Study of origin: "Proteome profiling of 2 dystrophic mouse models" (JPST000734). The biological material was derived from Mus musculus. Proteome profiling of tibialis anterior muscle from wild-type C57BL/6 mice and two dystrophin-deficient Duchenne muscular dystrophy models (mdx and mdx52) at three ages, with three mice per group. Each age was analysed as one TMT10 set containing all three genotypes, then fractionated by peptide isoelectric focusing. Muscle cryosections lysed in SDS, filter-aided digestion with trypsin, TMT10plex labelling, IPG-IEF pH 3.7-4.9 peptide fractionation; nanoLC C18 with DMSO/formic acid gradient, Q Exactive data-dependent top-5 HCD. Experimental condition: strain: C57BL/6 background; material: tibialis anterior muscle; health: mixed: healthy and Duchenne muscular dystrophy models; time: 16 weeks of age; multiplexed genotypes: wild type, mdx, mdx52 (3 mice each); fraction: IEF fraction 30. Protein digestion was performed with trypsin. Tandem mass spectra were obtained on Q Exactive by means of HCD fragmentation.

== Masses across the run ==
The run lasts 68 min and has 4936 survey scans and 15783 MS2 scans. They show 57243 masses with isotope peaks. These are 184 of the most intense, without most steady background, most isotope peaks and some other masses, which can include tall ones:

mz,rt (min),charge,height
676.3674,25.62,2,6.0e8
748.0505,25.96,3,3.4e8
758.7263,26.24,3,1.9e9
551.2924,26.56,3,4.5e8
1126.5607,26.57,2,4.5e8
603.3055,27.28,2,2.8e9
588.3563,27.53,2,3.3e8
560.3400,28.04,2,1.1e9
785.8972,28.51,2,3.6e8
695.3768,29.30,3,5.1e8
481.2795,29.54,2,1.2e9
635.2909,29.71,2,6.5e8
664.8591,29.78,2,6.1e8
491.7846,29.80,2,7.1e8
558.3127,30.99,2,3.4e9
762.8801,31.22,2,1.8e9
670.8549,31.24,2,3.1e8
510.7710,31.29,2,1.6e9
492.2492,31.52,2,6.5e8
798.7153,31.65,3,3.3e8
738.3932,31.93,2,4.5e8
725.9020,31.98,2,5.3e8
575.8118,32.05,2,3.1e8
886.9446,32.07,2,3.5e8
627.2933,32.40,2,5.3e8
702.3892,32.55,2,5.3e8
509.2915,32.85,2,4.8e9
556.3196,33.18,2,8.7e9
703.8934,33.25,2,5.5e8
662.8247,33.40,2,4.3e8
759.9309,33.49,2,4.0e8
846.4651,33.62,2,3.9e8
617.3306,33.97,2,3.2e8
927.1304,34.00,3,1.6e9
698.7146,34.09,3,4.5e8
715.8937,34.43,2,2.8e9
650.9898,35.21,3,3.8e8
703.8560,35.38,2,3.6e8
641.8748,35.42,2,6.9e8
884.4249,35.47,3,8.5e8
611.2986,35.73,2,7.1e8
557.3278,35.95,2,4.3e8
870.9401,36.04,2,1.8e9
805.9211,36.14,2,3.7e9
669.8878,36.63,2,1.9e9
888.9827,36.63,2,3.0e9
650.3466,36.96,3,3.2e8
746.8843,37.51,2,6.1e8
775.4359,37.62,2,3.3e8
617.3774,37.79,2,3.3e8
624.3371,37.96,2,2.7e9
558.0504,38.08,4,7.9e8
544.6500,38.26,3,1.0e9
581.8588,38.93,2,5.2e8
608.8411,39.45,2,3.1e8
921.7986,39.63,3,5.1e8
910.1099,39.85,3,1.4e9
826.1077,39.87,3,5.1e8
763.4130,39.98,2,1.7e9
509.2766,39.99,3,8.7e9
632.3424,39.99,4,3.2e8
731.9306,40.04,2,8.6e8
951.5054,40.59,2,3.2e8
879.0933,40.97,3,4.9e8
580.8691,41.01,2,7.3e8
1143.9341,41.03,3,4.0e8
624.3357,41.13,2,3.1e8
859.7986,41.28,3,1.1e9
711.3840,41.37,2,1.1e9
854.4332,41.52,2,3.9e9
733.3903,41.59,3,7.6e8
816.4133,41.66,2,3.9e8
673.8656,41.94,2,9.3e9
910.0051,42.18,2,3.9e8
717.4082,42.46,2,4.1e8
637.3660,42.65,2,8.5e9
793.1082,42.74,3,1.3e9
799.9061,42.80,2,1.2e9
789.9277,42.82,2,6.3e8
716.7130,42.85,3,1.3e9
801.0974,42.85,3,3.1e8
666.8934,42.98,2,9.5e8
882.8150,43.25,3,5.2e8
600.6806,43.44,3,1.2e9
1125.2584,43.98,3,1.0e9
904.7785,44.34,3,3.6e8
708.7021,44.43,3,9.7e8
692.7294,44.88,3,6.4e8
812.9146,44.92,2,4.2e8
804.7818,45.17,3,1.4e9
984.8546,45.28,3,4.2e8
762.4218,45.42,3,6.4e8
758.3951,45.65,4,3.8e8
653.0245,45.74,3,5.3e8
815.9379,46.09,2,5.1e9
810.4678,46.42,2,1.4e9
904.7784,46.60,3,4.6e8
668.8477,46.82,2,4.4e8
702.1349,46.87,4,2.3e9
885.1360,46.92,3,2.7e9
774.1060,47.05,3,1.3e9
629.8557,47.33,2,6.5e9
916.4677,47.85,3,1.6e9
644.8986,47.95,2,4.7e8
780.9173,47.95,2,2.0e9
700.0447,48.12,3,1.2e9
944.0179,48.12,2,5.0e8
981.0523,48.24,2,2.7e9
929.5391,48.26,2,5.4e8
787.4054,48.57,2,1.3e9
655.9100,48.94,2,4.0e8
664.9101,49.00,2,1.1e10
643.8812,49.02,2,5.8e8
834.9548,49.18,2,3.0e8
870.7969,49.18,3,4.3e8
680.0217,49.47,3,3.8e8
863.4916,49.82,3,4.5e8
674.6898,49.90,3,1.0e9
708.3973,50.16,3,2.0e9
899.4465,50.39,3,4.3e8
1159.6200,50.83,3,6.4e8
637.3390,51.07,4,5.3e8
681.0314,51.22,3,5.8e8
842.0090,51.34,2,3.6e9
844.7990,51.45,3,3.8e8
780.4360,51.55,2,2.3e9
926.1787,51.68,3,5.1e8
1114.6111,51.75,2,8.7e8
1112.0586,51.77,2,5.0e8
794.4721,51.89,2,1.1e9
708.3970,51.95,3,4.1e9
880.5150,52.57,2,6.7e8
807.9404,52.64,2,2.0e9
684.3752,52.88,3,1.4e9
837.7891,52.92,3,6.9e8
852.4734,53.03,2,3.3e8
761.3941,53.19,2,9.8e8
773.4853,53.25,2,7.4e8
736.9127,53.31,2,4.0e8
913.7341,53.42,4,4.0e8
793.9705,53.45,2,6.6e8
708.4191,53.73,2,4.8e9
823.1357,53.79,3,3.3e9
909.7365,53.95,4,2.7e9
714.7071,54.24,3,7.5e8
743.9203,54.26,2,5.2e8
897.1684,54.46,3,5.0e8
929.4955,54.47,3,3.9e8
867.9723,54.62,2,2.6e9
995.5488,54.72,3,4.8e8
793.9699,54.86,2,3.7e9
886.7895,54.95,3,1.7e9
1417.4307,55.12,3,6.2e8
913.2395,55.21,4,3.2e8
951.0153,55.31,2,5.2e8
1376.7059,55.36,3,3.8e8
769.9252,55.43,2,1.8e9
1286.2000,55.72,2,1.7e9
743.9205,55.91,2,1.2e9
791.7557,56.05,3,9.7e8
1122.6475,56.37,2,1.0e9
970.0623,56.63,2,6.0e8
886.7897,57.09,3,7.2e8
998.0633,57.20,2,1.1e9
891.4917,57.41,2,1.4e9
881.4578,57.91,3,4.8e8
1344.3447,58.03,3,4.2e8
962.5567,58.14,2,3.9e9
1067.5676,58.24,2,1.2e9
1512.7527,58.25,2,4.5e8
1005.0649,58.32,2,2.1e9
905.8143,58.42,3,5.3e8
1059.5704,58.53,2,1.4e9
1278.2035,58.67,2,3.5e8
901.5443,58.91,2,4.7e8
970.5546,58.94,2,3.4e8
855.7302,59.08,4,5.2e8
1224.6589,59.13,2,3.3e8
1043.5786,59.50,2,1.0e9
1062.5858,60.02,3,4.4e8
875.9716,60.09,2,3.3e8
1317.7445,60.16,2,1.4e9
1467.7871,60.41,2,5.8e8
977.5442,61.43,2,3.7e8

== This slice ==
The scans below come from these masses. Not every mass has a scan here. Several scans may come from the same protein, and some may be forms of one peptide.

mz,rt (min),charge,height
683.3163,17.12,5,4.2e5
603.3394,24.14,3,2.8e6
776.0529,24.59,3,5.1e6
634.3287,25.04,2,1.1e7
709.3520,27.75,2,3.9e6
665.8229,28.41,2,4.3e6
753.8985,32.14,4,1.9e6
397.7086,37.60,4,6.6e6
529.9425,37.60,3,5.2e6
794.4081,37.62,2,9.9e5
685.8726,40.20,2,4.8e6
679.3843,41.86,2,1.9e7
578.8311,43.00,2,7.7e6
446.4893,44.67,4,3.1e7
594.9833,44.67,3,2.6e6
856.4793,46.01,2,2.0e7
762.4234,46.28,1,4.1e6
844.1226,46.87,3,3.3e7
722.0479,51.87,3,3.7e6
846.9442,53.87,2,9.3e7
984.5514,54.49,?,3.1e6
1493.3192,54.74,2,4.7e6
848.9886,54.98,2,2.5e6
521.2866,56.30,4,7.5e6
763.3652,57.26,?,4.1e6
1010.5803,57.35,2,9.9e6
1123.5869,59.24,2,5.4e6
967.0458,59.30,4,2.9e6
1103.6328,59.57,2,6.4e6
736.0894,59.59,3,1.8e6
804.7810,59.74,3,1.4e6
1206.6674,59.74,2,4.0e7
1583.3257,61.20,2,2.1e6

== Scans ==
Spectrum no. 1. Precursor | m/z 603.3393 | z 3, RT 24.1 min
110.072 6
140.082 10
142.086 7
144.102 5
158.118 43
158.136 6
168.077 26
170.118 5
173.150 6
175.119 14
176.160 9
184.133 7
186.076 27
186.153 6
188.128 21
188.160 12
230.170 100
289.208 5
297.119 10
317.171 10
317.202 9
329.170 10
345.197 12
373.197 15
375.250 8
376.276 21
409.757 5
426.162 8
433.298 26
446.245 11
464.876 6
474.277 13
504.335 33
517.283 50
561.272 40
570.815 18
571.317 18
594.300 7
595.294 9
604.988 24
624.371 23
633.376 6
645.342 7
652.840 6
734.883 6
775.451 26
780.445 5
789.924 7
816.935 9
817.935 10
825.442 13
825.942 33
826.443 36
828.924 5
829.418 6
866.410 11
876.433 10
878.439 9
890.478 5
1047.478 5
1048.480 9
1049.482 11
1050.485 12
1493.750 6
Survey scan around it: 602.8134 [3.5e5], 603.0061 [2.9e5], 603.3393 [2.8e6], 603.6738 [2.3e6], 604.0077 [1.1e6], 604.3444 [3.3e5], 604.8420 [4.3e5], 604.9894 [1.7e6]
Marked peaks: tag ion at 230.17; b5++ at 517.28; b3 at 561.27; y3 at 504.34; y6 at 775.45; y2 at 433.30; y8++ at 624.37; y1 at 376.28; b2 at 446.25; b1 at 317.20; b7-H2O++ at 594.30; int DK(tmt)N(deam)G at 645.34; b8++ at 652.84; a1 at 289.21; y7 at 890.48
Candidate: (tmt)-SEDK(tmt)N(deam)GDVAGK(tmt)
Chance of being right: 99%
Source protein: F-box only protein 40 (Fbxo40, P62932)

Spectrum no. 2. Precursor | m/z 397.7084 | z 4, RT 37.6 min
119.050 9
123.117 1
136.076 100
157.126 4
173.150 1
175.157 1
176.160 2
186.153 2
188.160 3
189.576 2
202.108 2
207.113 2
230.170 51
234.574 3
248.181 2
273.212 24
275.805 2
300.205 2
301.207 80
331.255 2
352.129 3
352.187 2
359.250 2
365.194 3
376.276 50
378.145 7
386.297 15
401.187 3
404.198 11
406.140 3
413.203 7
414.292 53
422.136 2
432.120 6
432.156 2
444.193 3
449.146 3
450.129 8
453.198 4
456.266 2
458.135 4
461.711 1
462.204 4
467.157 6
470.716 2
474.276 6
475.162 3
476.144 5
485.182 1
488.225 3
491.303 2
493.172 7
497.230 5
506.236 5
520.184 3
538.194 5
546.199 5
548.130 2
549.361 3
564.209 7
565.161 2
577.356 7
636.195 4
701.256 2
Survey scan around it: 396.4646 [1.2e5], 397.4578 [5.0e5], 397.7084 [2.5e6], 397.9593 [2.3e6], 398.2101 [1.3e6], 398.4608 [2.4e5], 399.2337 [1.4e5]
Marked peaks: immonium Y at 136.08; b1 at 301.21; b2 at 414.29; tag ion at 230.17; y1 at 376.28; a1 at 273.21; a2 at 386.30; b3 at 577.36; y2-NH3 at 474.28; y8-H2O++ at 497.23; y8++ at 506.24; y7-NH3++ at 462.20; a3 at 549.36; y7++ at 470.72; y1-NH3 at 359.25; y2 at 491.30; y7-H2O++ at 461.71
Candidate: (tmt)-ALYADAAPGDK(tmt) + a calcium ion in place of two protons (+37.947 Da) (site open)
Chance of being right: 90%
Source protein: Isoform 2 of Sarcalumenin (Srl, Q7TQ48-1)

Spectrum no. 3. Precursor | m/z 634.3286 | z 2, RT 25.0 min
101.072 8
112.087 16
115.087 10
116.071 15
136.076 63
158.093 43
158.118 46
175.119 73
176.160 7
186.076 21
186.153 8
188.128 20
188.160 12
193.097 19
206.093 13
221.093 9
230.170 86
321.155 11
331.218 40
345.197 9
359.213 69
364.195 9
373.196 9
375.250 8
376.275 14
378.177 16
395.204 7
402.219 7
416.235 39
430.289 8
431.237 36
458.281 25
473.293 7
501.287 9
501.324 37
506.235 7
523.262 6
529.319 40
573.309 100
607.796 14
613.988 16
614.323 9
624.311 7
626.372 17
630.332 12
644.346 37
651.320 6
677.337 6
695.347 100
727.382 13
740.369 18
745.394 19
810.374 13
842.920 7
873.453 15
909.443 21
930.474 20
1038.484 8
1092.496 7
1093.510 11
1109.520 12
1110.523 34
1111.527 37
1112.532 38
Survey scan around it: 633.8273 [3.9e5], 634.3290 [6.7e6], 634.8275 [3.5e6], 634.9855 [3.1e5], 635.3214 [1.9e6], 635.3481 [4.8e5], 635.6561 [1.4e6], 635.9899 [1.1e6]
Marked peaks: b3 at 573.31; y6 at 695.35; tag ion at 230.17; y1 at 175.12; b1 at 359.21; immonium Y at 136.08; y1-NH3 at 158.09; a1 at 331.22; b4 at 644.35; b2 at 458.28; y8 at 909.44; b7 at 930.47; b5 at 745.39; int GY-CO at 193.10; immonium R-NH3 at 112.09; y3-NH3 at 378.18; b6 at 873.45; b5-H2O at 727.38; y7 at 810.37; y2-NH3 at 321.16; int GY at 221.09; immonium Q at 101.07; a2 at 430.29; y3 at 395.20; y4-NH3 at 506.24; y5 at 624.31; y6-H2O at 677.34; y4 at 523.26
Candidate: (tmt)-EVDATQGYR
Chance of being right: 99%
Source protein: Glycogen [starch] synthase, muscle (Gys1, Q9Z1E4)

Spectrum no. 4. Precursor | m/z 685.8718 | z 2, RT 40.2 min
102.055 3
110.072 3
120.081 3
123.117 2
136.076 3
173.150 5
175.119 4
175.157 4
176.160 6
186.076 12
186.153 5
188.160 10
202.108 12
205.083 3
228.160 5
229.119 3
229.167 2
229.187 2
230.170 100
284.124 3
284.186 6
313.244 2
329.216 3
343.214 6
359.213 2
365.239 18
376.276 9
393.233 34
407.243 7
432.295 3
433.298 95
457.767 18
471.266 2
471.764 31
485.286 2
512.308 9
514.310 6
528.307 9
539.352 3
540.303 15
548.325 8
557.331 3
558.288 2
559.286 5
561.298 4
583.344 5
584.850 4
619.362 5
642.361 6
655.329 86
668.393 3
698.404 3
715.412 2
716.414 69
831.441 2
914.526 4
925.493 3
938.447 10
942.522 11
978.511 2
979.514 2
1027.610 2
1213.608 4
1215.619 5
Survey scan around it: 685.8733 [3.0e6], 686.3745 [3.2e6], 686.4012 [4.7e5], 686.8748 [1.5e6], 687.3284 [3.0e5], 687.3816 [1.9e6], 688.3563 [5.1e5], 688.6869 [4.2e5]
Marked peaks: tag ion at 230.17; y2 at 433.30; b3 at 655.33; y5 at 716.41; b1 at 393.23; a1 at 365.24; b2 at 540.30; b6 at 938.45; y1 at 376.28; a2 at 512.31; y3 at 548.33; y4 at 619.36; immonium Y at 136.08; immonium F at 120.08; int DPA at 284.12; y6 at 831.44; y7 iso1 at 979.51; y7 at 978.51
Candidate: (tmt)-YFDPAN(deam)GK(tmt)
Chance of being right: 99%
Source protein: Elongation factor 2 (Eef2, P58252)

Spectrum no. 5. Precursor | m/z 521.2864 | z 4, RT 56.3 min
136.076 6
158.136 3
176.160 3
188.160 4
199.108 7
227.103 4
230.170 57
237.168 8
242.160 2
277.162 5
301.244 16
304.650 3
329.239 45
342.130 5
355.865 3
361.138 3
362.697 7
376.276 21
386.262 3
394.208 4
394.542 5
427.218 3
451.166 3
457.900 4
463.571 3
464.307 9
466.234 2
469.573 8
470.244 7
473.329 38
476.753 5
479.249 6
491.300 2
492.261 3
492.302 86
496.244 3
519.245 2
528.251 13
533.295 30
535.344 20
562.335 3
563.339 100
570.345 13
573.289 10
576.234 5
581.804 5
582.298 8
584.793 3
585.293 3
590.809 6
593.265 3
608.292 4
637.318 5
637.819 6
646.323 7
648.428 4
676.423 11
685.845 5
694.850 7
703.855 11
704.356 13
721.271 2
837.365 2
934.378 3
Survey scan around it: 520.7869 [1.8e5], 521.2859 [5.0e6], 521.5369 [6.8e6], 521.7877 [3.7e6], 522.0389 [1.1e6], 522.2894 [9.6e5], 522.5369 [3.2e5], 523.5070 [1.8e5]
Marked peaks: b3 at 563.34; b2 at 492.30; tag ion at 230.17; b1 at 329.24; y2 at 473.33; y7++ at 533.30; y1 at 376.28; a3 at 535.34; a1 at 301.24; y10++ iso1 at 704.36; y3-NH3 at 570.35; y10++ at 703.86; b4 at 676.42; a2 at 464.31; y2++ at 237.17; y8-NH3++ at 582.30; int PE-CO at 199.11; y10-H2O++ at 694.85; y9-H2O++ at 646.32; immonium Y at 136.08; y8++ at 590.81; int PED at 342.13; y6++ at 476.75; y8-H2O++ at 581.80; a4 at 648.43; int PE at 227.10; y5++ at 427.22; int PEDLVE(ca) at 721.27
Candidate: (tmt)-VYALPEDLVEVNPK(tmt) + a calcium ion in place of two protons (+37.947 Da) (site open)
Chance of being right: 90%
Source protein: Plastin-2 (Lcp1, Q61233)

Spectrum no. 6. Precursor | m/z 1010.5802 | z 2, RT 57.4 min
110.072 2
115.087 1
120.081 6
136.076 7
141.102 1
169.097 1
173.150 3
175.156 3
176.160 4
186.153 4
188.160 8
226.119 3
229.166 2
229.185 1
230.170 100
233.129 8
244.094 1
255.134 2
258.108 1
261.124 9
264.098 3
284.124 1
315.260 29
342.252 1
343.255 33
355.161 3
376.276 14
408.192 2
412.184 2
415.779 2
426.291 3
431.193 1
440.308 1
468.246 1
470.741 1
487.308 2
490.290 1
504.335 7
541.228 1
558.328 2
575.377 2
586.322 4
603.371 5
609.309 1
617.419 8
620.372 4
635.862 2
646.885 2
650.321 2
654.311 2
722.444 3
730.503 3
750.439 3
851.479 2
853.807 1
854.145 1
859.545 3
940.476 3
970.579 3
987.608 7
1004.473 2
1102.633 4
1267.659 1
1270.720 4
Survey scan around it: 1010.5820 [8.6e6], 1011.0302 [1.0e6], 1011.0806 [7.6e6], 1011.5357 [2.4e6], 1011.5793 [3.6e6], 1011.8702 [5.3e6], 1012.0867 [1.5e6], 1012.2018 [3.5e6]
Marked peaks: tag ion at 230.17; b1 at 343.26; a1 at 315.26; y1 at 376.28; int PY at 261.12; int PY-CO at 233.13; y3 at 617.42; y6 at 987.61; y2 at 504.34; immonium Y at 136.08; immonium F at 120.08; b3 at 603.37; y9 at 1270.72; y7 at 1102.63; b4 at 750.44; a4 at 722.44; y4 at 730.50; y5 at 859.55; y6-NH3 at 970.58; int PAN(deam)Q at 412.18; y2-NH3 at 487.31; a3 at 575.38; int PYF at 408.19; y9++ at 635.86; int PAN(deam)QEI at 654.31; b2 at 440.31; int PAN(deam) at 284.12; int PA at 169.10; int FPAN(deam) at 431.19; int PAN(deam)QE at 541.23; int N(deam)Q at 244.09; int PA-CO at 141.10; int QE at 258.11
Candidate: (tmt)-IPYFPAN(deam)QEILQK(tmt)
Chance of being right: 98%
Source protein: Adenylosuccinate synthetase isozyme 1 (Adss1, P28650)

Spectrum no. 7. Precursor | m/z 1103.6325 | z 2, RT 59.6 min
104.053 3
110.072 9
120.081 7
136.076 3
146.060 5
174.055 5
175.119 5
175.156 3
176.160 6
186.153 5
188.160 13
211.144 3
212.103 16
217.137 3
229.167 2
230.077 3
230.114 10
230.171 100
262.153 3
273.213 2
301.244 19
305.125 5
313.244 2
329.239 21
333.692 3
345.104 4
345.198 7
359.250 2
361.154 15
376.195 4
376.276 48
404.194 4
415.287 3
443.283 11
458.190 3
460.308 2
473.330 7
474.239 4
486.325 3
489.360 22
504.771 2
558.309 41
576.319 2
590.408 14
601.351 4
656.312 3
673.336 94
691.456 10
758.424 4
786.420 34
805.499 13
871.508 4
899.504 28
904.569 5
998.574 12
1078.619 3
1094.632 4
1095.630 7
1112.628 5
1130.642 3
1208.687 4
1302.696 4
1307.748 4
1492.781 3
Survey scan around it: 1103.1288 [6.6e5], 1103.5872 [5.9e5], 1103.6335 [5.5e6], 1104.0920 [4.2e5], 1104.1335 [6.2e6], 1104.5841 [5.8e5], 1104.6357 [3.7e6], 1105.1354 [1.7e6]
Marked peaks: tag ion at 230.17; b4 at 673.34; y1 at 376.28; b3 at 558.31; b5 at 786.42; b6 at 899.50; y2 at 489.36; b1 at 329.24; a1 at 301.24; y3 at 590.41; y5 at 805.50; b7 at 998.57; b2 at 443.28; y4 at 691.46; int NW(kyn) at 305.13; y6 at 904.57; int NDD at 345.10; y8 at 1208.69; a5 at 758.42; y7 at 1094.63; int VNW(kyn) at 404.19; y9 at 1307.75; a6 at 871.51; b9 at 1302.70; int ND at 230.08; a2 at 415.29; b4-NH3 at 656.31; int NDDI at 458.19; y1-NH3 at 359.25
Candidate: (tmt)-VNDDIIVNW(kyn)VNTTLK(tmt)
Chance of being right: 90%
Source protein: Plastin-2 (Lcp1, Q61233)

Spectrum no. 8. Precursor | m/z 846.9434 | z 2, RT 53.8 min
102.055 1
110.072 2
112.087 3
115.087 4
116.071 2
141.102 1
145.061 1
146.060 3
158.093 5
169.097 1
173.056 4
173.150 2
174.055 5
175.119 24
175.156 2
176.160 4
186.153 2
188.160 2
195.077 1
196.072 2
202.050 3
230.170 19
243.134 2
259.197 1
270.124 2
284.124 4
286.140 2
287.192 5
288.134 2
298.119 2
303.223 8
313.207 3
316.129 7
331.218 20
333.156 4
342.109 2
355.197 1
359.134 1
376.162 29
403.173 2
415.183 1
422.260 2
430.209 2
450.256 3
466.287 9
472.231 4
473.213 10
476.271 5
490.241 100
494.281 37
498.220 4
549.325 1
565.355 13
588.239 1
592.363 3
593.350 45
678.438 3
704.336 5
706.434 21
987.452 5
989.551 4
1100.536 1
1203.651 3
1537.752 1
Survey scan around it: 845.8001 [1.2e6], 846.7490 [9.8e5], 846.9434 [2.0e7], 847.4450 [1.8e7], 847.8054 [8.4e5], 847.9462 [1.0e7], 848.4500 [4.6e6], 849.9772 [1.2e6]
Marked peaks: y3 at 490.24; b3 at 593.35; b2 at 494.28; y2-NH3 at 376.16; y1 at 175.12; b4 at 706.43; b1 at 331.22; tag ion at 230.17; a3 at 565.36; y3-NH3 at 473.21; a2 at 466.29; a1 at 303.22; int PW(diox) at 316.13; y1-NH3 at 158.09; b2-H2O at 476.27; y8 at 987.45; y5 at 704.34; int PADVD at 498.22; y3-H2O at 472.23; b7 at 989.55; int PAD at 284.12; a4 at 678.44; b9 at 1203.65; immonium R-NH3 at 112.09; int PW(diox)-CO at 288.13; int ADV at 286.14; int PA at 169.10; y4-NH3 at 588.24; int PA-CO at 141.10; y9 at 1100.54
Candidate: (tmt)-TYVLPADVDPW(diox)R
Chance of being right: 90%
Source protein: Heat shock protein beta-2 (Hspb2, Q99PR8)

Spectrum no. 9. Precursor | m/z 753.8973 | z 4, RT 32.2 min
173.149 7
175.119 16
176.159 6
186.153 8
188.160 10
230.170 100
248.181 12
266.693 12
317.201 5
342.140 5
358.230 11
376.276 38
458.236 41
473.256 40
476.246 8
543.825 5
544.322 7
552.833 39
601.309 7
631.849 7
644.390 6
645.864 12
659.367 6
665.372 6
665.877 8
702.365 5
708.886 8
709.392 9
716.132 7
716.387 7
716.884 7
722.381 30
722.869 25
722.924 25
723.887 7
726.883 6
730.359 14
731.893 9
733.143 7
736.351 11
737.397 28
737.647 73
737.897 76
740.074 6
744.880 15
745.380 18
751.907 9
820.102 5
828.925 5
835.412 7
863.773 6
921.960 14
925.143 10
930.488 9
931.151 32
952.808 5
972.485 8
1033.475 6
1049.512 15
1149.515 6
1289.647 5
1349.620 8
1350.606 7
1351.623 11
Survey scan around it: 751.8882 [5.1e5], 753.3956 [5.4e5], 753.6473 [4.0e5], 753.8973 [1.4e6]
Marked peaks: tag ion at 230.17; p-CH4SO++++ iso2 at 737.90; p-CH4SO++++ iso1 at 737.65; b2 at 473.26; y7++ at 552.83; y1 at 376.28; p-CH4SO++++ at 737.40; b4 at 730.36; y2++ at 266.69; y9++ at 645.86; b1 at 358.23; b7++ iso1 at 665.88; b6 at 972.49; y7-NH3++ at 544.32; b3 at 601.31; y3-NH3 at 644.39; b7++ at 665.37; y7-H2O++ at 543.83; a4 at 702.37
Candidate: (tmt)-QDQELEK(tmt)DM(ox)EADQTTLERK(tmt) picked at isotope +2
Chance of being right: 99%
Source protein: ATP-binding cassette sub-family C member 9 (Abcc9, P70170)

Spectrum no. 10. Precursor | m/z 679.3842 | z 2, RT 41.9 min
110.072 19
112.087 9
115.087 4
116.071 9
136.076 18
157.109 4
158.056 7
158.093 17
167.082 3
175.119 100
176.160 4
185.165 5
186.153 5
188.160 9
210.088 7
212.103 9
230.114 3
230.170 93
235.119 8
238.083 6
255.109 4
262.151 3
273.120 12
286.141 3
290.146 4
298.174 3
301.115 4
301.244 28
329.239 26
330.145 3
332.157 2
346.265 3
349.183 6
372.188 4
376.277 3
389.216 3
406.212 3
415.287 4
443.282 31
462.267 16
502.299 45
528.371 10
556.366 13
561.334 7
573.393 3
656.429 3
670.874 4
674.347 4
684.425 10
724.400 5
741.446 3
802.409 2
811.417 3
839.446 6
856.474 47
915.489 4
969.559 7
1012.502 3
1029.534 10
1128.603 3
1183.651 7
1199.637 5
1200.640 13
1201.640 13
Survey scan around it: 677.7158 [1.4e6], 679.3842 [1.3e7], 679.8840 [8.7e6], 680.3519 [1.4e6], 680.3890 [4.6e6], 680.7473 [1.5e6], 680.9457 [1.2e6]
Marked peaks: y1 at 175.12; tag ion at 230.17; b6 at 856.47; y4 at 502.30; b2 at 443.28; a1 at 301.24; b1 at 329.24; y1-NH3 at 158.09; b3 at 556.37; y2-NH3 at 273.12; b4 at 684.43; y9 at 1029.53; a3 at 528.37; immonium R-NH3 at 112.09; b7 at 969.56; b9 at 1183.65; b6-NH3 at 839.45; y3-NH3 at 372.19; y6 at 674.35; int QGD at 301.12; y2 at 290.15; y1-H2O at 157.11; a2 at 415.29; y8 at 915.49; p-NH3++ at 670.87; y9-NH3 at 1012.50; y3 at 389.22; int GDI at 286.14; a4 at 656.43; b5 at 741.45; y7 at 802.41
Candidate: (tmt)-VNLQGDIVDR
Chance of being right: 99%
Source protein: Alpha-adducin (Add1, Q9QYC0)

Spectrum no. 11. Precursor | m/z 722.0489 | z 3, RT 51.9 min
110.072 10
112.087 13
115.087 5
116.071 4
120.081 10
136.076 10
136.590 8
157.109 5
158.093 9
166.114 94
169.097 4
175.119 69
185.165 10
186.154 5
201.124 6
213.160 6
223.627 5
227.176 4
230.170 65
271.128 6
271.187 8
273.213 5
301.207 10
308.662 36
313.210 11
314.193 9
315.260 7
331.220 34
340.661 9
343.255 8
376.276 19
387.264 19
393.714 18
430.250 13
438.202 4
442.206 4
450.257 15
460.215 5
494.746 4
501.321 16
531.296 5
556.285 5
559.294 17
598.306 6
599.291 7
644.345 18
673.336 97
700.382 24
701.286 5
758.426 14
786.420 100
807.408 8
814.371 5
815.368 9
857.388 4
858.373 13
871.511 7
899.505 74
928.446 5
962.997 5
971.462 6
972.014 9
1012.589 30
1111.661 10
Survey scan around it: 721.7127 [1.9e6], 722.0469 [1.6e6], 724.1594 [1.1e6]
Marked peaks: b5 at 786.42; b4 at 673.34; y2++ at 166.11; b6 at 899.51; y1 at 175.12; tag ion at 230.17; y5-CH4SO++ at 308.66; y2 at 331.22; b7 at 1012.59; p-CH4SO+++ at 700.38; b3 at 559.29; a5 at 758.43; immonium R-NH3 at 112.09; b2 at 430.25; y2-H2O at 313.21; b1 at 301.21; int LV-CO at 185.17; b8 at 1111.66; y2-NH3 at 314.19; y1-NH3 at 158.09; y5++ at 340.66; a6 at 871.51; int LV at 213.16; a1 at 273.21; y3++ at 223.63; y1-H2O at 157.11; a3 at 531.30; int LL at 227.18
Candidate: (tmt)-AEENLLLVLGSDM(ox)SDRR picked at isotope +1
Chance of being right: 99%
Source protein: Conserved oligomeric Golgi complex subunit 4 (Cog4, Q8R1U1)

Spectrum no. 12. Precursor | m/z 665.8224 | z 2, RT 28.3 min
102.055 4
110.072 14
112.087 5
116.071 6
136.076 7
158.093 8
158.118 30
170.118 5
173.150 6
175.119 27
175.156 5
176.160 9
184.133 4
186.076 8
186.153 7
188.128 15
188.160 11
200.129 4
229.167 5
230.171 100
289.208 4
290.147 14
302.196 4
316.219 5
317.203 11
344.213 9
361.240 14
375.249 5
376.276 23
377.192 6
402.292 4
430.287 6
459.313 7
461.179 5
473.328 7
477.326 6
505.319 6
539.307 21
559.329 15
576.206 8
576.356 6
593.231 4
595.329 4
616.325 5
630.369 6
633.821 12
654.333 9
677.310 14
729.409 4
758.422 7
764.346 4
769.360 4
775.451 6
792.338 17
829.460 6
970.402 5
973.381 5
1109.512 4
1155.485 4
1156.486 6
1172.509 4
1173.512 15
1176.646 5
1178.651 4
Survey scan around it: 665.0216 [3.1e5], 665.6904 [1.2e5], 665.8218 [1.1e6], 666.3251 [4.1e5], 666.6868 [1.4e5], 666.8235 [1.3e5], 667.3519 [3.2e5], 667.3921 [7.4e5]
Marked peaks: tag ion at 230.17; y1 at 376.28; y2 at 539.31; b5 at 792.34; b4 at 677.31; b1 at 344.21; y3 at 654.33; a1 at 316.22; y6-NH3 at 970.40; a5 at 764.35; y4 at 769.36
Candidate: (tmt)-NMSDDM(diox)K(tmt)
Chance of being right: 90%
Source protein: Microtubule cross-linking factor 1 (Mtcl1, Q3UHU5) (or a close relative)

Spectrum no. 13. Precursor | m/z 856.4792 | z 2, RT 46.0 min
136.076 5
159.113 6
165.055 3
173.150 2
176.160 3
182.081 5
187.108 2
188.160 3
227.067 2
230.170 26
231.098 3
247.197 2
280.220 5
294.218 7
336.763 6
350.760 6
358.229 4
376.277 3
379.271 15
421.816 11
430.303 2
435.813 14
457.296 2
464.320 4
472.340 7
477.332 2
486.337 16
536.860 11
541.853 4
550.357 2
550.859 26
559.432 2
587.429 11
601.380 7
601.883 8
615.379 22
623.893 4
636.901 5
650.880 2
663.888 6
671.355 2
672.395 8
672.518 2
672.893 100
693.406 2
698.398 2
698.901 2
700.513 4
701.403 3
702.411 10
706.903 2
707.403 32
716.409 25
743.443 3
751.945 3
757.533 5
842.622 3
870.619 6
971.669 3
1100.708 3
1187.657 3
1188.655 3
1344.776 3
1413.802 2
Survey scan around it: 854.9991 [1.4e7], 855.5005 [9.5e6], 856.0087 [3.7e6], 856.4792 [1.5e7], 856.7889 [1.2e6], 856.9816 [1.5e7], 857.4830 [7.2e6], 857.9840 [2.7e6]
Marked peaks: b8++ at 672.89; b9-H2O++ at 707.40; b6++ at 550.86; tag ion at 230.17; b9++ at 716.41; b7++ at 615.38; b5++ at 486.34; b1 at 587.43; int SV-CO at 159.11; b4 at 870.62; b8-H2O++ at 663.89; b3 at 757.53; y1 at 182.08; immonium Y at 136.08; b2 at 700.51; b6-H2O++ at 541.85; int TE at 231.10; b5 at 971.67; a4 at 842.62; b8 at 1344.78; b6 at 1100.71; b5-H2O++ at 477.33; a1 at 559.43; int SV at 187.11; a2 at 672.52; b9-H2O at 1413.80
Candidate: (tmt)-K(tmt)LGLTEEDSVY
Chance of being right: 99%
Source protein: Calsequestrin-1 (Casq1, O09165)

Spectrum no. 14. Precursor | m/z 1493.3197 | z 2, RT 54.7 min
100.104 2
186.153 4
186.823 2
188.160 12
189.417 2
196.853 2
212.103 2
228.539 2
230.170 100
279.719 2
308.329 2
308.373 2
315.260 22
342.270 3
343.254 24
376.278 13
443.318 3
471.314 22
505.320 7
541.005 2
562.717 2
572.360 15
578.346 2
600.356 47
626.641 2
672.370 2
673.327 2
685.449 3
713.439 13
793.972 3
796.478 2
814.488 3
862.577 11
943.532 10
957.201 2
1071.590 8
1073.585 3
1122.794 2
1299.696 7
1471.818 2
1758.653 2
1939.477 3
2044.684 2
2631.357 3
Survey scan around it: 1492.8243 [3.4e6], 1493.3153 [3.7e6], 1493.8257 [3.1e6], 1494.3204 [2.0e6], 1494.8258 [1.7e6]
Marked peaks: tag ion at 230.17; b3 at 600.36; b1 at 343.25; a1 at 315.26; b2 at 471.31; a3 at 572.36; y1 at 376.28; b4 at 713.44; y3 at 862.58; b6 at 943.53; b7 at 1071.59; b9 at 1299.70; y2 at 505.32; a4 at 685.45; b5 at 814.49; a2 at 443.32; y8 at 1471.82; b5-H2O at 796.48
Candidate: (tmt)-IQEITEQLDITTSEYEK(tmt)EK(tmt) picked at isotope +1
Chance of being right: 99%
Source protein: 60 kDa heat shock protein, mitochondrial (Hspd1, P63038)

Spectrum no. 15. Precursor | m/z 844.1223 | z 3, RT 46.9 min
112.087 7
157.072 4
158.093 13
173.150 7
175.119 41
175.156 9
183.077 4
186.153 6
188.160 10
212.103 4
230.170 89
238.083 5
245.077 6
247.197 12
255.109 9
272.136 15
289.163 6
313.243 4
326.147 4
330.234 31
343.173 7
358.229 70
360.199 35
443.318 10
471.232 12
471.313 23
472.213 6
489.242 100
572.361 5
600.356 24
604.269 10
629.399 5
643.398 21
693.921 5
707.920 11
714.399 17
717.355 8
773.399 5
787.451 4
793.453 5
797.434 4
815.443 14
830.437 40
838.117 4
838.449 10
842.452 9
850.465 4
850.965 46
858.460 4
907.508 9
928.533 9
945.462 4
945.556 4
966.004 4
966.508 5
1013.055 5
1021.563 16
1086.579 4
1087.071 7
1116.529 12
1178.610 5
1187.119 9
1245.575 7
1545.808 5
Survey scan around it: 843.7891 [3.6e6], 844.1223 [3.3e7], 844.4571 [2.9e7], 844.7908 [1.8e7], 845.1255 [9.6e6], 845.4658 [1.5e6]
Marked peaks: y4 at 489.24; tag ion at 230.17; b1 at 358.23; b11++ at 850.97; y1 at 175.12; y7 at 830.44; y3 at 360.20; a1 at 330.23; b3 at 600.36; b2 at 471.31; b7++ at 643.40; b4 at 714.40; b14++ at 1021.56; y2-NH3 at 272.14; b5 at 815.44; y1-NH3 at 158.09; y4-H2O at 471.23; y10 at 1116.53; b8++ at 707.92; a2 at 443.32; p-NH3+++ at 838.45; y5 at 604.27; b11-NH3++ at 842.45; b12++ at 907.51; b6 at 928.53; y6 at 717.36; immonium R-NH3 at 112.09; y17++ at 1087.07; y11 at 1245.58; y3-NH3 at 343.17; y4-NH3 at 472.21; int DE at 245.08; y2 at 289.16; b10++ at 793.45; b14-NH3++ at 1013.06; y15++ iso1 at 966.51; a3 at 572.36; a5 at 787.45; p-H2O+++ at 838.12; y15++ at 966.00; y13++ at 858.46; y8 at 945.46; b5-H2O at 797.43
Candidate: (tmt)-QIENTLK(tmt)EGNDILDEANR
Chance of being right: 99%
Source protein: Laminin subunit alpha-2 (Lama2, Q60675)

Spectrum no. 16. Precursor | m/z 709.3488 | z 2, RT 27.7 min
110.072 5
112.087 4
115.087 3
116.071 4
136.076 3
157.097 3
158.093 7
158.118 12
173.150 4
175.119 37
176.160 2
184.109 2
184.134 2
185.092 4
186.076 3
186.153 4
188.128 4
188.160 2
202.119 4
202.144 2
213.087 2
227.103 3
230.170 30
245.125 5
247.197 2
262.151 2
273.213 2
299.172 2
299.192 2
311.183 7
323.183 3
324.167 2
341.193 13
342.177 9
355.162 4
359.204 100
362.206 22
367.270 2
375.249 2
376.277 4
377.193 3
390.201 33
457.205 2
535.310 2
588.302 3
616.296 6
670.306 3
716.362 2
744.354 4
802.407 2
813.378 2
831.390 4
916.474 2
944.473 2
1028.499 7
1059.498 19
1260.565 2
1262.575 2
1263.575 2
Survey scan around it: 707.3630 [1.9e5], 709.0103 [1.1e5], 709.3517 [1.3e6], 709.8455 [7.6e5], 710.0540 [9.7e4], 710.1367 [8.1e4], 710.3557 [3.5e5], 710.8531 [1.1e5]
Marked peaks: y3 at 359.20; y1 at 175.12; b1 at 390.20; tag ion at 230.17; a1 at 362.21; b7 at 1059.50; y3-H2O at 341.19; y3-NH3 at 342.18; y1-NH3 at 158.09; y9 at 1028.50; b3 at 616.30; y2-NH3 at 245.13; b4 at 744.35; b5 at 831.39; int PS at 185.09; int PEQ at 355.16; immonium R-NH3 at 112.09; int PEQSLD at 670.31; int PE at 227.10; int PS-CO at 157.10; a3 at 588.30; y2 at 262.15; a6 at 916.47; int DP at 213.09; a4 at 716.36; b6 at 944.47; y4-NH3 at 457.21; b5-H2O at 813.38; y7 at 802.41
Candidate: (tmt)-C(cam)PEQSLDPSR
Chance of being right: 99%
Source protein: Isoform 2 of Spermine oxidase (Smox, Q99K82-2)

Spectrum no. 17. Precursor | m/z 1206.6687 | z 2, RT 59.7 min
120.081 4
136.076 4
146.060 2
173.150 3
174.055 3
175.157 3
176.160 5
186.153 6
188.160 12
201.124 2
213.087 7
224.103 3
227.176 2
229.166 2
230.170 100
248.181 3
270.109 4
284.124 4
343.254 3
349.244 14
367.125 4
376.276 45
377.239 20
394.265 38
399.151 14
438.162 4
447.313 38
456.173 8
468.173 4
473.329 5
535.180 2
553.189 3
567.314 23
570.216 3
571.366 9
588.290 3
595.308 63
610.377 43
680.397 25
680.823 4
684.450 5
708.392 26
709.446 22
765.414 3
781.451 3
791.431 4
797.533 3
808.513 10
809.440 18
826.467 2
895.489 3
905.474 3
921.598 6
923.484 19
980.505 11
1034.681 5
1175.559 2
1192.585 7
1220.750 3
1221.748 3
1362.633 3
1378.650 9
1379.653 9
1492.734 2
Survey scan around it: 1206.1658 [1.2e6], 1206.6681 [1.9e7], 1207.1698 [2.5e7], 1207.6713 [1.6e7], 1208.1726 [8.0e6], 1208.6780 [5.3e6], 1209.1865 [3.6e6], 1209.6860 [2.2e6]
Marked peaks: tag ion at 230.17; b2 at 595.31; y1 at 376.28; y3 at 610.38; y2 at 447.31; b3 at 708.39; a3 at 680.40; a2 at 567.31; y4 at 709.45; b1 at 377.24; b5 at 923.48; b4 at 809.44; a1 at 349.24; int PDAD at 399.15; b6 at 980.51; y5 at 808.51; b10 iso1 at 1379.65; b10 at 1378.65; b8 at 1192.59; int PD at 213.09; y6 at 921.60; y7 at 1034.68; int PDA at 284.12; immonium F at 120.08; int GPD at 270.11; b4-H2O at 791.43; immonium Y at 136.08; a5 at 895.49; y9 iso1 at 1221.75; b5-H2O at 905.47; y9 at 1220.75; a4 at 781.45; int IL at 227.18; b8-NH3 at 1175.56
Candidate: (tmt)-FW(diox)ITNGPDADILVVYAK(tmt)
Chance of being right: 90%
Source protein: Isovaleryl-CoA dehydrogenase, mitochondrial (Ivd, Q9JHI5)

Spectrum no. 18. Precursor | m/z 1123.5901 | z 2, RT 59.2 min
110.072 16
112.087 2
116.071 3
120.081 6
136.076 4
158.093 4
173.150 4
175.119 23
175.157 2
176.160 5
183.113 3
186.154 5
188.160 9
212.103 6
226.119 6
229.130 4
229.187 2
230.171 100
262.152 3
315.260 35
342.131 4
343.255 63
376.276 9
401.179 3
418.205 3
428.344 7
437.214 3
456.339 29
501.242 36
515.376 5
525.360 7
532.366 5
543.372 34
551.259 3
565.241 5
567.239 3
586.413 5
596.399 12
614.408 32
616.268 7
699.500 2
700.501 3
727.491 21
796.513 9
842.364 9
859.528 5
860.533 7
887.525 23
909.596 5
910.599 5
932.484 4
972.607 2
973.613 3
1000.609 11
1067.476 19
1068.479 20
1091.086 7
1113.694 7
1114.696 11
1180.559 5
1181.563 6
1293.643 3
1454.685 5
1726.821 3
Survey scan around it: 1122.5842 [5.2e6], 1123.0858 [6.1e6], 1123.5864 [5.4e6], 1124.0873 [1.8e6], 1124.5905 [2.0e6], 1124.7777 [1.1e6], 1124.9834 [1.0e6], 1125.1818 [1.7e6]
Marked peaks: tag ion at 230.17; b1 at 343.26; y4-CH4SO at 501.24; a1 at 315.26; b3 at 543.37; b4 at 614.41; b2 at 456.34; y1 at 175.12; b6 at 887.53; b5 at 727.49; y9-CH4SO iso1 at 1068.48; y9-CH4SO at 1067.48; b4-H2O at 596.40; b7 at 1000.61; b8 iso1 at 1114.70; y7-CH4SO at 842.36; y5-CH4SO at 616.27; b3-H2O at 525.36; b8 at 1113.69; a6 iso1 at 860.53; a2 at 428.34; y10-CH4SO iso1 at 1181.56; int PQ at 226.12; a3 at 515.38; y10-CH4SO at 1180.56; y4 at 565.24; a6 at 859.53; a4 at 586.41; int PED at 342.13; y1-NH3 at 158.09; y11-CH4SO at 1293.64; a7 iso1 at 973.61; int PQPED at 567.24; y3-NH3 at 401.18; y3 at 418.21; a5 iso1 at 700.50; immonium R-NH3 at 112.09; a5 at 699.50; a7 at 972.61
Candidate: (tmt)-LLSALC(cam)ILPQPEDM(ox)NER picked at isotope +2
Chance of being right: 98%
Source protein: Protein diaphanous homolog 1 (Diaph1, O08808)

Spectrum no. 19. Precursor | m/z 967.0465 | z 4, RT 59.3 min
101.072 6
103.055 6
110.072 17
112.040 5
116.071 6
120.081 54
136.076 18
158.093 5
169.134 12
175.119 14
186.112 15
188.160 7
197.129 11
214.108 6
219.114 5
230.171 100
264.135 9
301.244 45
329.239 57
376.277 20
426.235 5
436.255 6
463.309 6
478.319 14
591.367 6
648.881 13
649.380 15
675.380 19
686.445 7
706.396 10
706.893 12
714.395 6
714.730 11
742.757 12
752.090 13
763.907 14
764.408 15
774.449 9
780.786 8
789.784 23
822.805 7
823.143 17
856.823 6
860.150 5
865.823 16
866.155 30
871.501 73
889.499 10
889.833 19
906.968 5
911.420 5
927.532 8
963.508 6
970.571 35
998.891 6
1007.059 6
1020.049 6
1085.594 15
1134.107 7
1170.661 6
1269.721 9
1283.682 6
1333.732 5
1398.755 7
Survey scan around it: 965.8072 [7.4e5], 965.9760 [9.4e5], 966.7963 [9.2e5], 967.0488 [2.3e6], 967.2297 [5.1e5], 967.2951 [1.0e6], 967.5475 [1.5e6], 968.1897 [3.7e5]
Marked peaks: tag ion at 230.17; y9 at 871.50; b1 at 329.24; immonium F at 120.08; a1 at 301.24; y10 at 970.57; b18+++ iso1 at 866.16; b16+++ at 789.78; y7 at 675.38; b19+++ iso1 at 889.83; b17+++ iso1 at 823.14; b18+++ at 865.82; b9++ iso1 at 649.38; b11++ iso1 at 764.41; y11 at 1085.59; b6++ at 478.32; b11++ at 763.91; y1 at 175.12; b9++ at 648.88; b15+++ at 752.09; b10++ iso1 at 706.89; int VP-CO at 169.13; int VP at 197.13; b14+++ iso1 at 714.73; b10++ at 706.40; b19+++ at 889.50; y8 at 774.45; y13 at 1269.72; y14 at 1398.76; b4 at 686.45; b17+++ at 822.81; immonium Q at 101.07; b8++ at 591.37; y9++ at 436.26; b13++ at 1007.06; b14+++ at 714.40; int PVGTA at 426.24; y1-NH3 at 158.09
Candidate: (tmt)-VPLFIRPEDDDEK(tmt)QLLVEAIDVPVGTATLGR picked at isotope +1
Chance of being right: 99%
Source protein: Integrin beta-4 (Itgb4, A2A863)

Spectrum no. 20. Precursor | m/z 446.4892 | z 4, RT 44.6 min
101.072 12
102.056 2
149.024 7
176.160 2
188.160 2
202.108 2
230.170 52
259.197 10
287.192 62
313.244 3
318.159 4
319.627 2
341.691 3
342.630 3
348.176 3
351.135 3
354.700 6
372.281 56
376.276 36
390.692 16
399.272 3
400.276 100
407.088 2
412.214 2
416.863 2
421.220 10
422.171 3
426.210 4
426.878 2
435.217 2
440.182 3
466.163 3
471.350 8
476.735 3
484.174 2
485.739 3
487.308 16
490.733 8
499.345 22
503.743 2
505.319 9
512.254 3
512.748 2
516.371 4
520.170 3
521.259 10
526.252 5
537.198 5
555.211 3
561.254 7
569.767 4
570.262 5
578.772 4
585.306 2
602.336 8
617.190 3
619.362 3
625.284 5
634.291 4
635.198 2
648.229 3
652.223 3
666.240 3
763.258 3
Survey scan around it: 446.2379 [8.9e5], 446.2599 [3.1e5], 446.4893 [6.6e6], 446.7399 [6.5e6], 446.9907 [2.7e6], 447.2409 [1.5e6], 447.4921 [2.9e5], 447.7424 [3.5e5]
Marked peaks: b2 at 400.28; b1 at 287.19; a2 at 372.28; tag ion at 230.17; y1 at 376.28; b3 at 499.35; y2-H2O at 487.31; immonium Q at 101.07; y7++ at 521.26; a1 at 259.20; y2 at 505.32; a3 at 471.35; y3-NH3 at 602.34; y8-NH3++ at 570.26; y8-H2O++ at 569.77; y9-NH3++ at 634.29; y8++ at 578.77; y7-H2O++ at 512.25; y3 at 619.36; int E(ca)AIN at 466.16; y6++ at 485.74; y6-H2O++ at 476.74; immonium E at 102.06; y7-NH3++ at 512.75
Candidate: (tmt)-GLVQDAEAINEK(tmt) with a calcium ion in place of two protons (+37.947 Da); the site is not settled
Chance of being right: 90%
Source protein: Laminin subunit alpha-2 (Lama2, Q60675)

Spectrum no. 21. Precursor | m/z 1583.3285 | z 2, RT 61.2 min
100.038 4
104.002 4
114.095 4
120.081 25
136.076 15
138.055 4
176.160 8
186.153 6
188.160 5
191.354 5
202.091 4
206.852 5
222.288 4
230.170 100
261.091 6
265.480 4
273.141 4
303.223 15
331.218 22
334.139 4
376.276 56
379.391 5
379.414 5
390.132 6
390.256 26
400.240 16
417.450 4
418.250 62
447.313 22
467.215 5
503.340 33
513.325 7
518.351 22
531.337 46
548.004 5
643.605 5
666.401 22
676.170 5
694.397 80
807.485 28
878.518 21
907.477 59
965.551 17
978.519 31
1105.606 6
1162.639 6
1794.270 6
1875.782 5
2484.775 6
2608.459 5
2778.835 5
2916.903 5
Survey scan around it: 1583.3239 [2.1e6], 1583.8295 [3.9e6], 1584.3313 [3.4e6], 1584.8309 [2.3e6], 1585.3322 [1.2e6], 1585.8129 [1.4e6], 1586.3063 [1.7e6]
Marked peaks: tag ion at 230.17; b4 at 694.40; b2 at 418.25; y6 at 907.48; y1 at 376.28; b3 at 531.34; a3 at 503.34; y7 at 978.52; b5 at 807.49; a2 at 390.26; immonium F at 120.08; a4 at 666.40; y3 at 518.35; b1 at 331.22; y2 at 447.31; b6 at 878.52; b7 at 965.55; b2-H2O at 400.24; a1 at 303.22; immonium Y at 136.08; b3-H2O at 513.33; int P(ox)M(ox) at 261.09; int P(ox)M(ox)E at 390.13; y9 at 1162.64; b9-H2O at 1105.61; int FAD at 334.14
Candidate: (tmt)-TSLYLASSASAEFFADIALAP(ox)M(ox)EAAK(tmt)
Chance of being right: 75%
Source protein: Solute carrier family 25 member 3 (Slc25a3, Q8VEM8), if the peptide is right

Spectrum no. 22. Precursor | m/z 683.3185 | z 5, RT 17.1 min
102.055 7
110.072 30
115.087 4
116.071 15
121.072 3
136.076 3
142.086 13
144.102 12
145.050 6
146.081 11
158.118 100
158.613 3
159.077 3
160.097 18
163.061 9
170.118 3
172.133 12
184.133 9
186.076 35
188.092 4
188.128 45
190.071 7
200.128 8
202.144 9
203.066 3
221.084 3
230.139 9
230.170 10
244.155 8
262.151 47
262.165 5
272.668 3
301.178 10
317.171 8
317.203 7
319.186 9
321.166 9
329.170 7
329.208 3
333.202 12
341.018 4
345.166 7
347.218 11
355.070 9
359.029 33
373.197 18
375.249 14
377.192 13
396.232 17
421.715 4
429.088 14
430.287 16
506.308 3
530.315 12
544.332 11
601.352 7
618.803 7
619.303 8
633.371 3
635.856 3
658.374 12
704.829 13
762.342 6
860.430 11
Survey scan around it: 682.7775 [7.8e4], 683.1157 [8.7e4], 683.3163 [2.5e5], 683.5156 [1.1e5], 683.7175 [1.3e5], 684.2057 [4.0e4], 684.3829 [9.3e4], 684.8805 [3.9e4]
Marked peaks: y2 at 262.15; immonium H at 110.07; y5++ at 396.23; b2 at 430.29; y11++ at 704.83; int DGK(tmt) at 530.32; b5 at 658.37; b3 at 544.33; b7 at 860.43; tag ion at 230.17; y9++ iso1 at 619.30; immonium E at 102.06; b1 at 317.20; b4 at 601.35; y9++ at 618.80; y12++ at 762.34
Candidate: (tmt)-SLNGGSDAQESNHPQHN(deam)GDSNEDGK(tmt)DSR picked at isotope +1
Chance of being right: 65%
Not ruled out: (tmt)-SLNGGSDAQESNHPQHNGDSNEDGK(tmt)DSR picked at isotope +2, probability 20%
The 1 Da shift has two readings: isotope or deamidation.
Source protein: PC4 and SFRS1-interacting protein (Psip1, Q99JF8)

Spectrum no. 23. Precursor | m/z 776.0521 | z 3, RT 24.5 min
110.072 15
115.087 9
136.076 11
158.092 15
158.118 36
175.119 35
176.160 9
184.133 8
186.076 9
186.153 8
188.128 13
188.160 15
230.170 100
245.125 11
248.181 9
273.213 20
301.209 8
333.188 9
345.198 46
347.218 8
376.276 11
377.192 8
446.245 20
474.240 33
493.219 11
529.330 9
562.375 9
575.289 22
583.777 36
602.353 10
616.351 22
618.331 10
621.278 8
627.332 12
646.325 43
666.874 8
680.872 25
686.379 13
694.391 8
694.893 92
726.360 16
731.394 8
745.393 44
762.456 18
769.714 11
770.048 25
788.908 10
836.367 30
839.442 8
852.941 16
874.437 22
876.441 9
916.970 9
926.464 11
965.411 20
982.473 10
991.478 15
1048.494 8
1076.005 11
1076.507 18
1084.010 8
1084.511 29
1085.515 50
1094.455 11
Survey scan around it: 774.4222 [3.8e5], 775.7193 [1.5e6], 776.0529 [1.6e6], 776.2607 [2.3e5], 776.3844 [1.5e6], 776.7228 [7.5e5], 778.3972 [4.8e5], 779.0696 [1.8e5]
Marked peaks: tag ion at 230.17; b1 at 345.20; b5 at 745.39; b4 at 646.33; y1 at 175.12; b2 at 474.24; y7 at 836.37; b8++ at 680.87; p-NH3+++ at 770.05; b3 at 575.29; b7++ at 616.35; b6 at 874.44; a2 at 446.25; y8 at 965.41; b11++ at 852.94; y10++ at 726.36; y1-NH3 at 158.09; y9 at 1094.46; y14++ at 926.46; y4 at 493.22; p-H2O+++ at 769.71; y2-NH3 at 245.13; b10++ at 788.91; y15-NH3++ at 982.47; a4 at 618.33; y3 at 333.19; b12++ at 916.97; y5 at 621.28
Candidate: (tmt)-DETAVEK(tmt)EESQQC(cam)ASR picked at isotope +1
Chance of being right: 99%
Source protein: Cardiac-enriched FHL2-interacting protein (CEFIP, D3Z1D3)

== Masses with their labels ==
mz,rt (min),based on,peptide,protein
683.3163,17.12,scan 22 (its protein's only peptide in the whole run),(tmt)-SLNGGSDAQESNHPQHN(deam)GDSNEDGK(tmt)DSR picked at isotope +1 (uncertain),Psip1 (rests on one peptide)
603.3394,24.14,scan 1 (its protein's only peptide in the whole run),(tmt)-SEDK(tmt)N(deam)GDVAGK(tmt),Fbxo40 (rests on one peptide)
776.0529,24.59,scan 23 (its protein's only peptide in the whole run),(tmt)-DETAVEK(tmt)EESQQC(cam)ASR picked at isotope +1,CEFIP (rests on one peptide)
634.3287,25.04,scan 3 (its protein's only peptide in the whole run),(tmt)-EVDATQGYR,Gys1 (rests on one peptide)
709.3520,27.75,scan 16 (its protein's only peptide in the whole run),(tmt)-C(cam)PEQSLDPSR,Smox (rests on one peptide)
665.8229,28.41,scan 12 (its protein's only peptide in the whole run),(tmt)-NMSDDM(diox)K(tmt),Mtcl1 (or a close relative) (rests on one peptide)
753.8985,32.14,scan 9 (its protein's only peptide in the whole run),(tmt)-QDQELEK(tmt)DM(ox)EADQTTLERK(tmt) picked at isotope +2,Abcc9 (rests on one peptide)
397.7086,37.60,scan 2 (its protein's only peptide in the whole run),"(tmt)-ALYADAAPGDK(tmt), carrying a calcium ion in place of two protons (+37.947 Da) at an undetermined site",Srl (rests on one peptide)
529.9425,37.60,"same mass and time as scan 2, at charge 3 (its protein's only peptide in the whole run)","(tmt)-ALYADAAPGDK(tmt) and a calcium ion in place of two protons (+37.947 Da), position not fixed by the fragments",Srl (rests on one peptide)
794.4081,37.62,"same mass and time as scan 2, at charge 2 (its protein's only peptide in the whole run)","(tmt)-ALYADAAPGDK(tmt) and a calcium ion in place of two protons (+37.947 Da), position not fixed by the fragments",Srl (rests on one peptide)
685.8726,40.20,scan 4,(tmt)-YFDPAN(deam)GK(tmt),Eef2
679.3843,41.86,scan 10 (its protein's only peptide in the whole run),(tmt)-VNLQGDIVDR,Add1 (rests on one peptide)
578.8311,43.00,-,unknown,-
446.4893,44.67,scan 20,(tmt)-GLVQDAEAINEK(tmt) with a calcium ion in place of two protons (+37.947 Da) (unlocalised),Lama2
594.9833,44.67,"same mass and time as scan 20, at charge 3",(tmt)-GLVQDAEAINEK(tmt) with a calcium ion in place of two protons (+37.947 Da); the site is not settled,Lama2
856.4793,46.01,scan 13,(tmt)-K(tmt)LGLTEEDSVY,Casq1
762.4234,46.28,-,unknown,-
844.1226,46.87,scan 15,(tmt)-QIENTLK(tmt)EGNDILDEANR,Lama2
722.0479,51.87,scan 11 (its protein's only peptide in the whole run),(tmt)-AEENLLLVLGSDM(ox)SDRR picked at isotope +1,Cog4 (rests on one peptide)
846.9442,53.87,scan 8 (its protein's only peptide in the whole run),(tmt)-TYVLPADVDPW(diox)R,Hspb2 (rests on one peptide)
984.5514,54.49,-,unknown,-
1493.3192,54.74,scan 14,(tmt)-IQEITEQLDITTSEYEK(tmt)EK(tmt) picked at isotope +1,Hspd1
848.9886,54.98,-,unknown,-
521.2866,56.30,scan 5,"(tmt)-VYALPEDLVEVNPK(tmt) and a calcium ion in place of two protons (+37.947 Da), position not fixed by the fragments",Lcp1
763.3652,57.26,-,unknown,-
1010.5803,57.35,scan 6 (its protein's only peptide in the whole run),(tmt)-IPYFPAN(deam)QEILQK(tmt),Adss1 (rests on one peptide)
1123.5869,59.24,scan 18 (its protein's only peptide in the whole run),(tmt)-LLSALC(cam)ILPQPEDM(ox)NER picked at isotope +2,Diaph1 (rests on one peptide)
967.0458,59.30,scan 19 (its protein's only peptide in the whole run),(tmt)-VPLFIRPEDDDEK(tmt)QLLVEAIDVPVGTATLGR picked at isotope +1,Itgb4 (rests on one peptide)
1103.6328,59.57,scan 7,(tmt)-VNDDIIVNW(kyn)VNTTLK(tmt),Lcp1
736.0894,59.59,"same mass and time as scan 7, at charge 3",(tmt)-VNDDIIVNW(kyn)VNTTLK(tmt),Lcp1
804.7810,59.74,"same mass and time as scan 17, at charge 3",(tmt)-FW(diox)ITNGPDADILVVYAK(tmt),Ivd
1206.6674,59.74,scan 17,(tmt)-FW(diox)ITNGPDADILVVYAK(tmt),Ivd
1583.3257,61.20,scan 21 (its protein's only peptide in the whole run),(tmt)-TSLYLASSASAEFFADIALAP(ox)M(ox)EAAK(tmt) (uncertain),"Slc25a3, if the peptide is right (rests on one peptide)"

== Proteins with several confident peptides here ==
- Scans 5 and 7: 2 peptides of Plastin-2 (Lcp1, Q61233). These scans cover residues 516-530 and 597-610 of its 627 residues.
- Scans 15 and 20: 2 peptides of Laminin subunit alpha-2 (Lama2, Q60675). These scans cover residues 1680-1691 and 1823-1840 of its 3118 residues.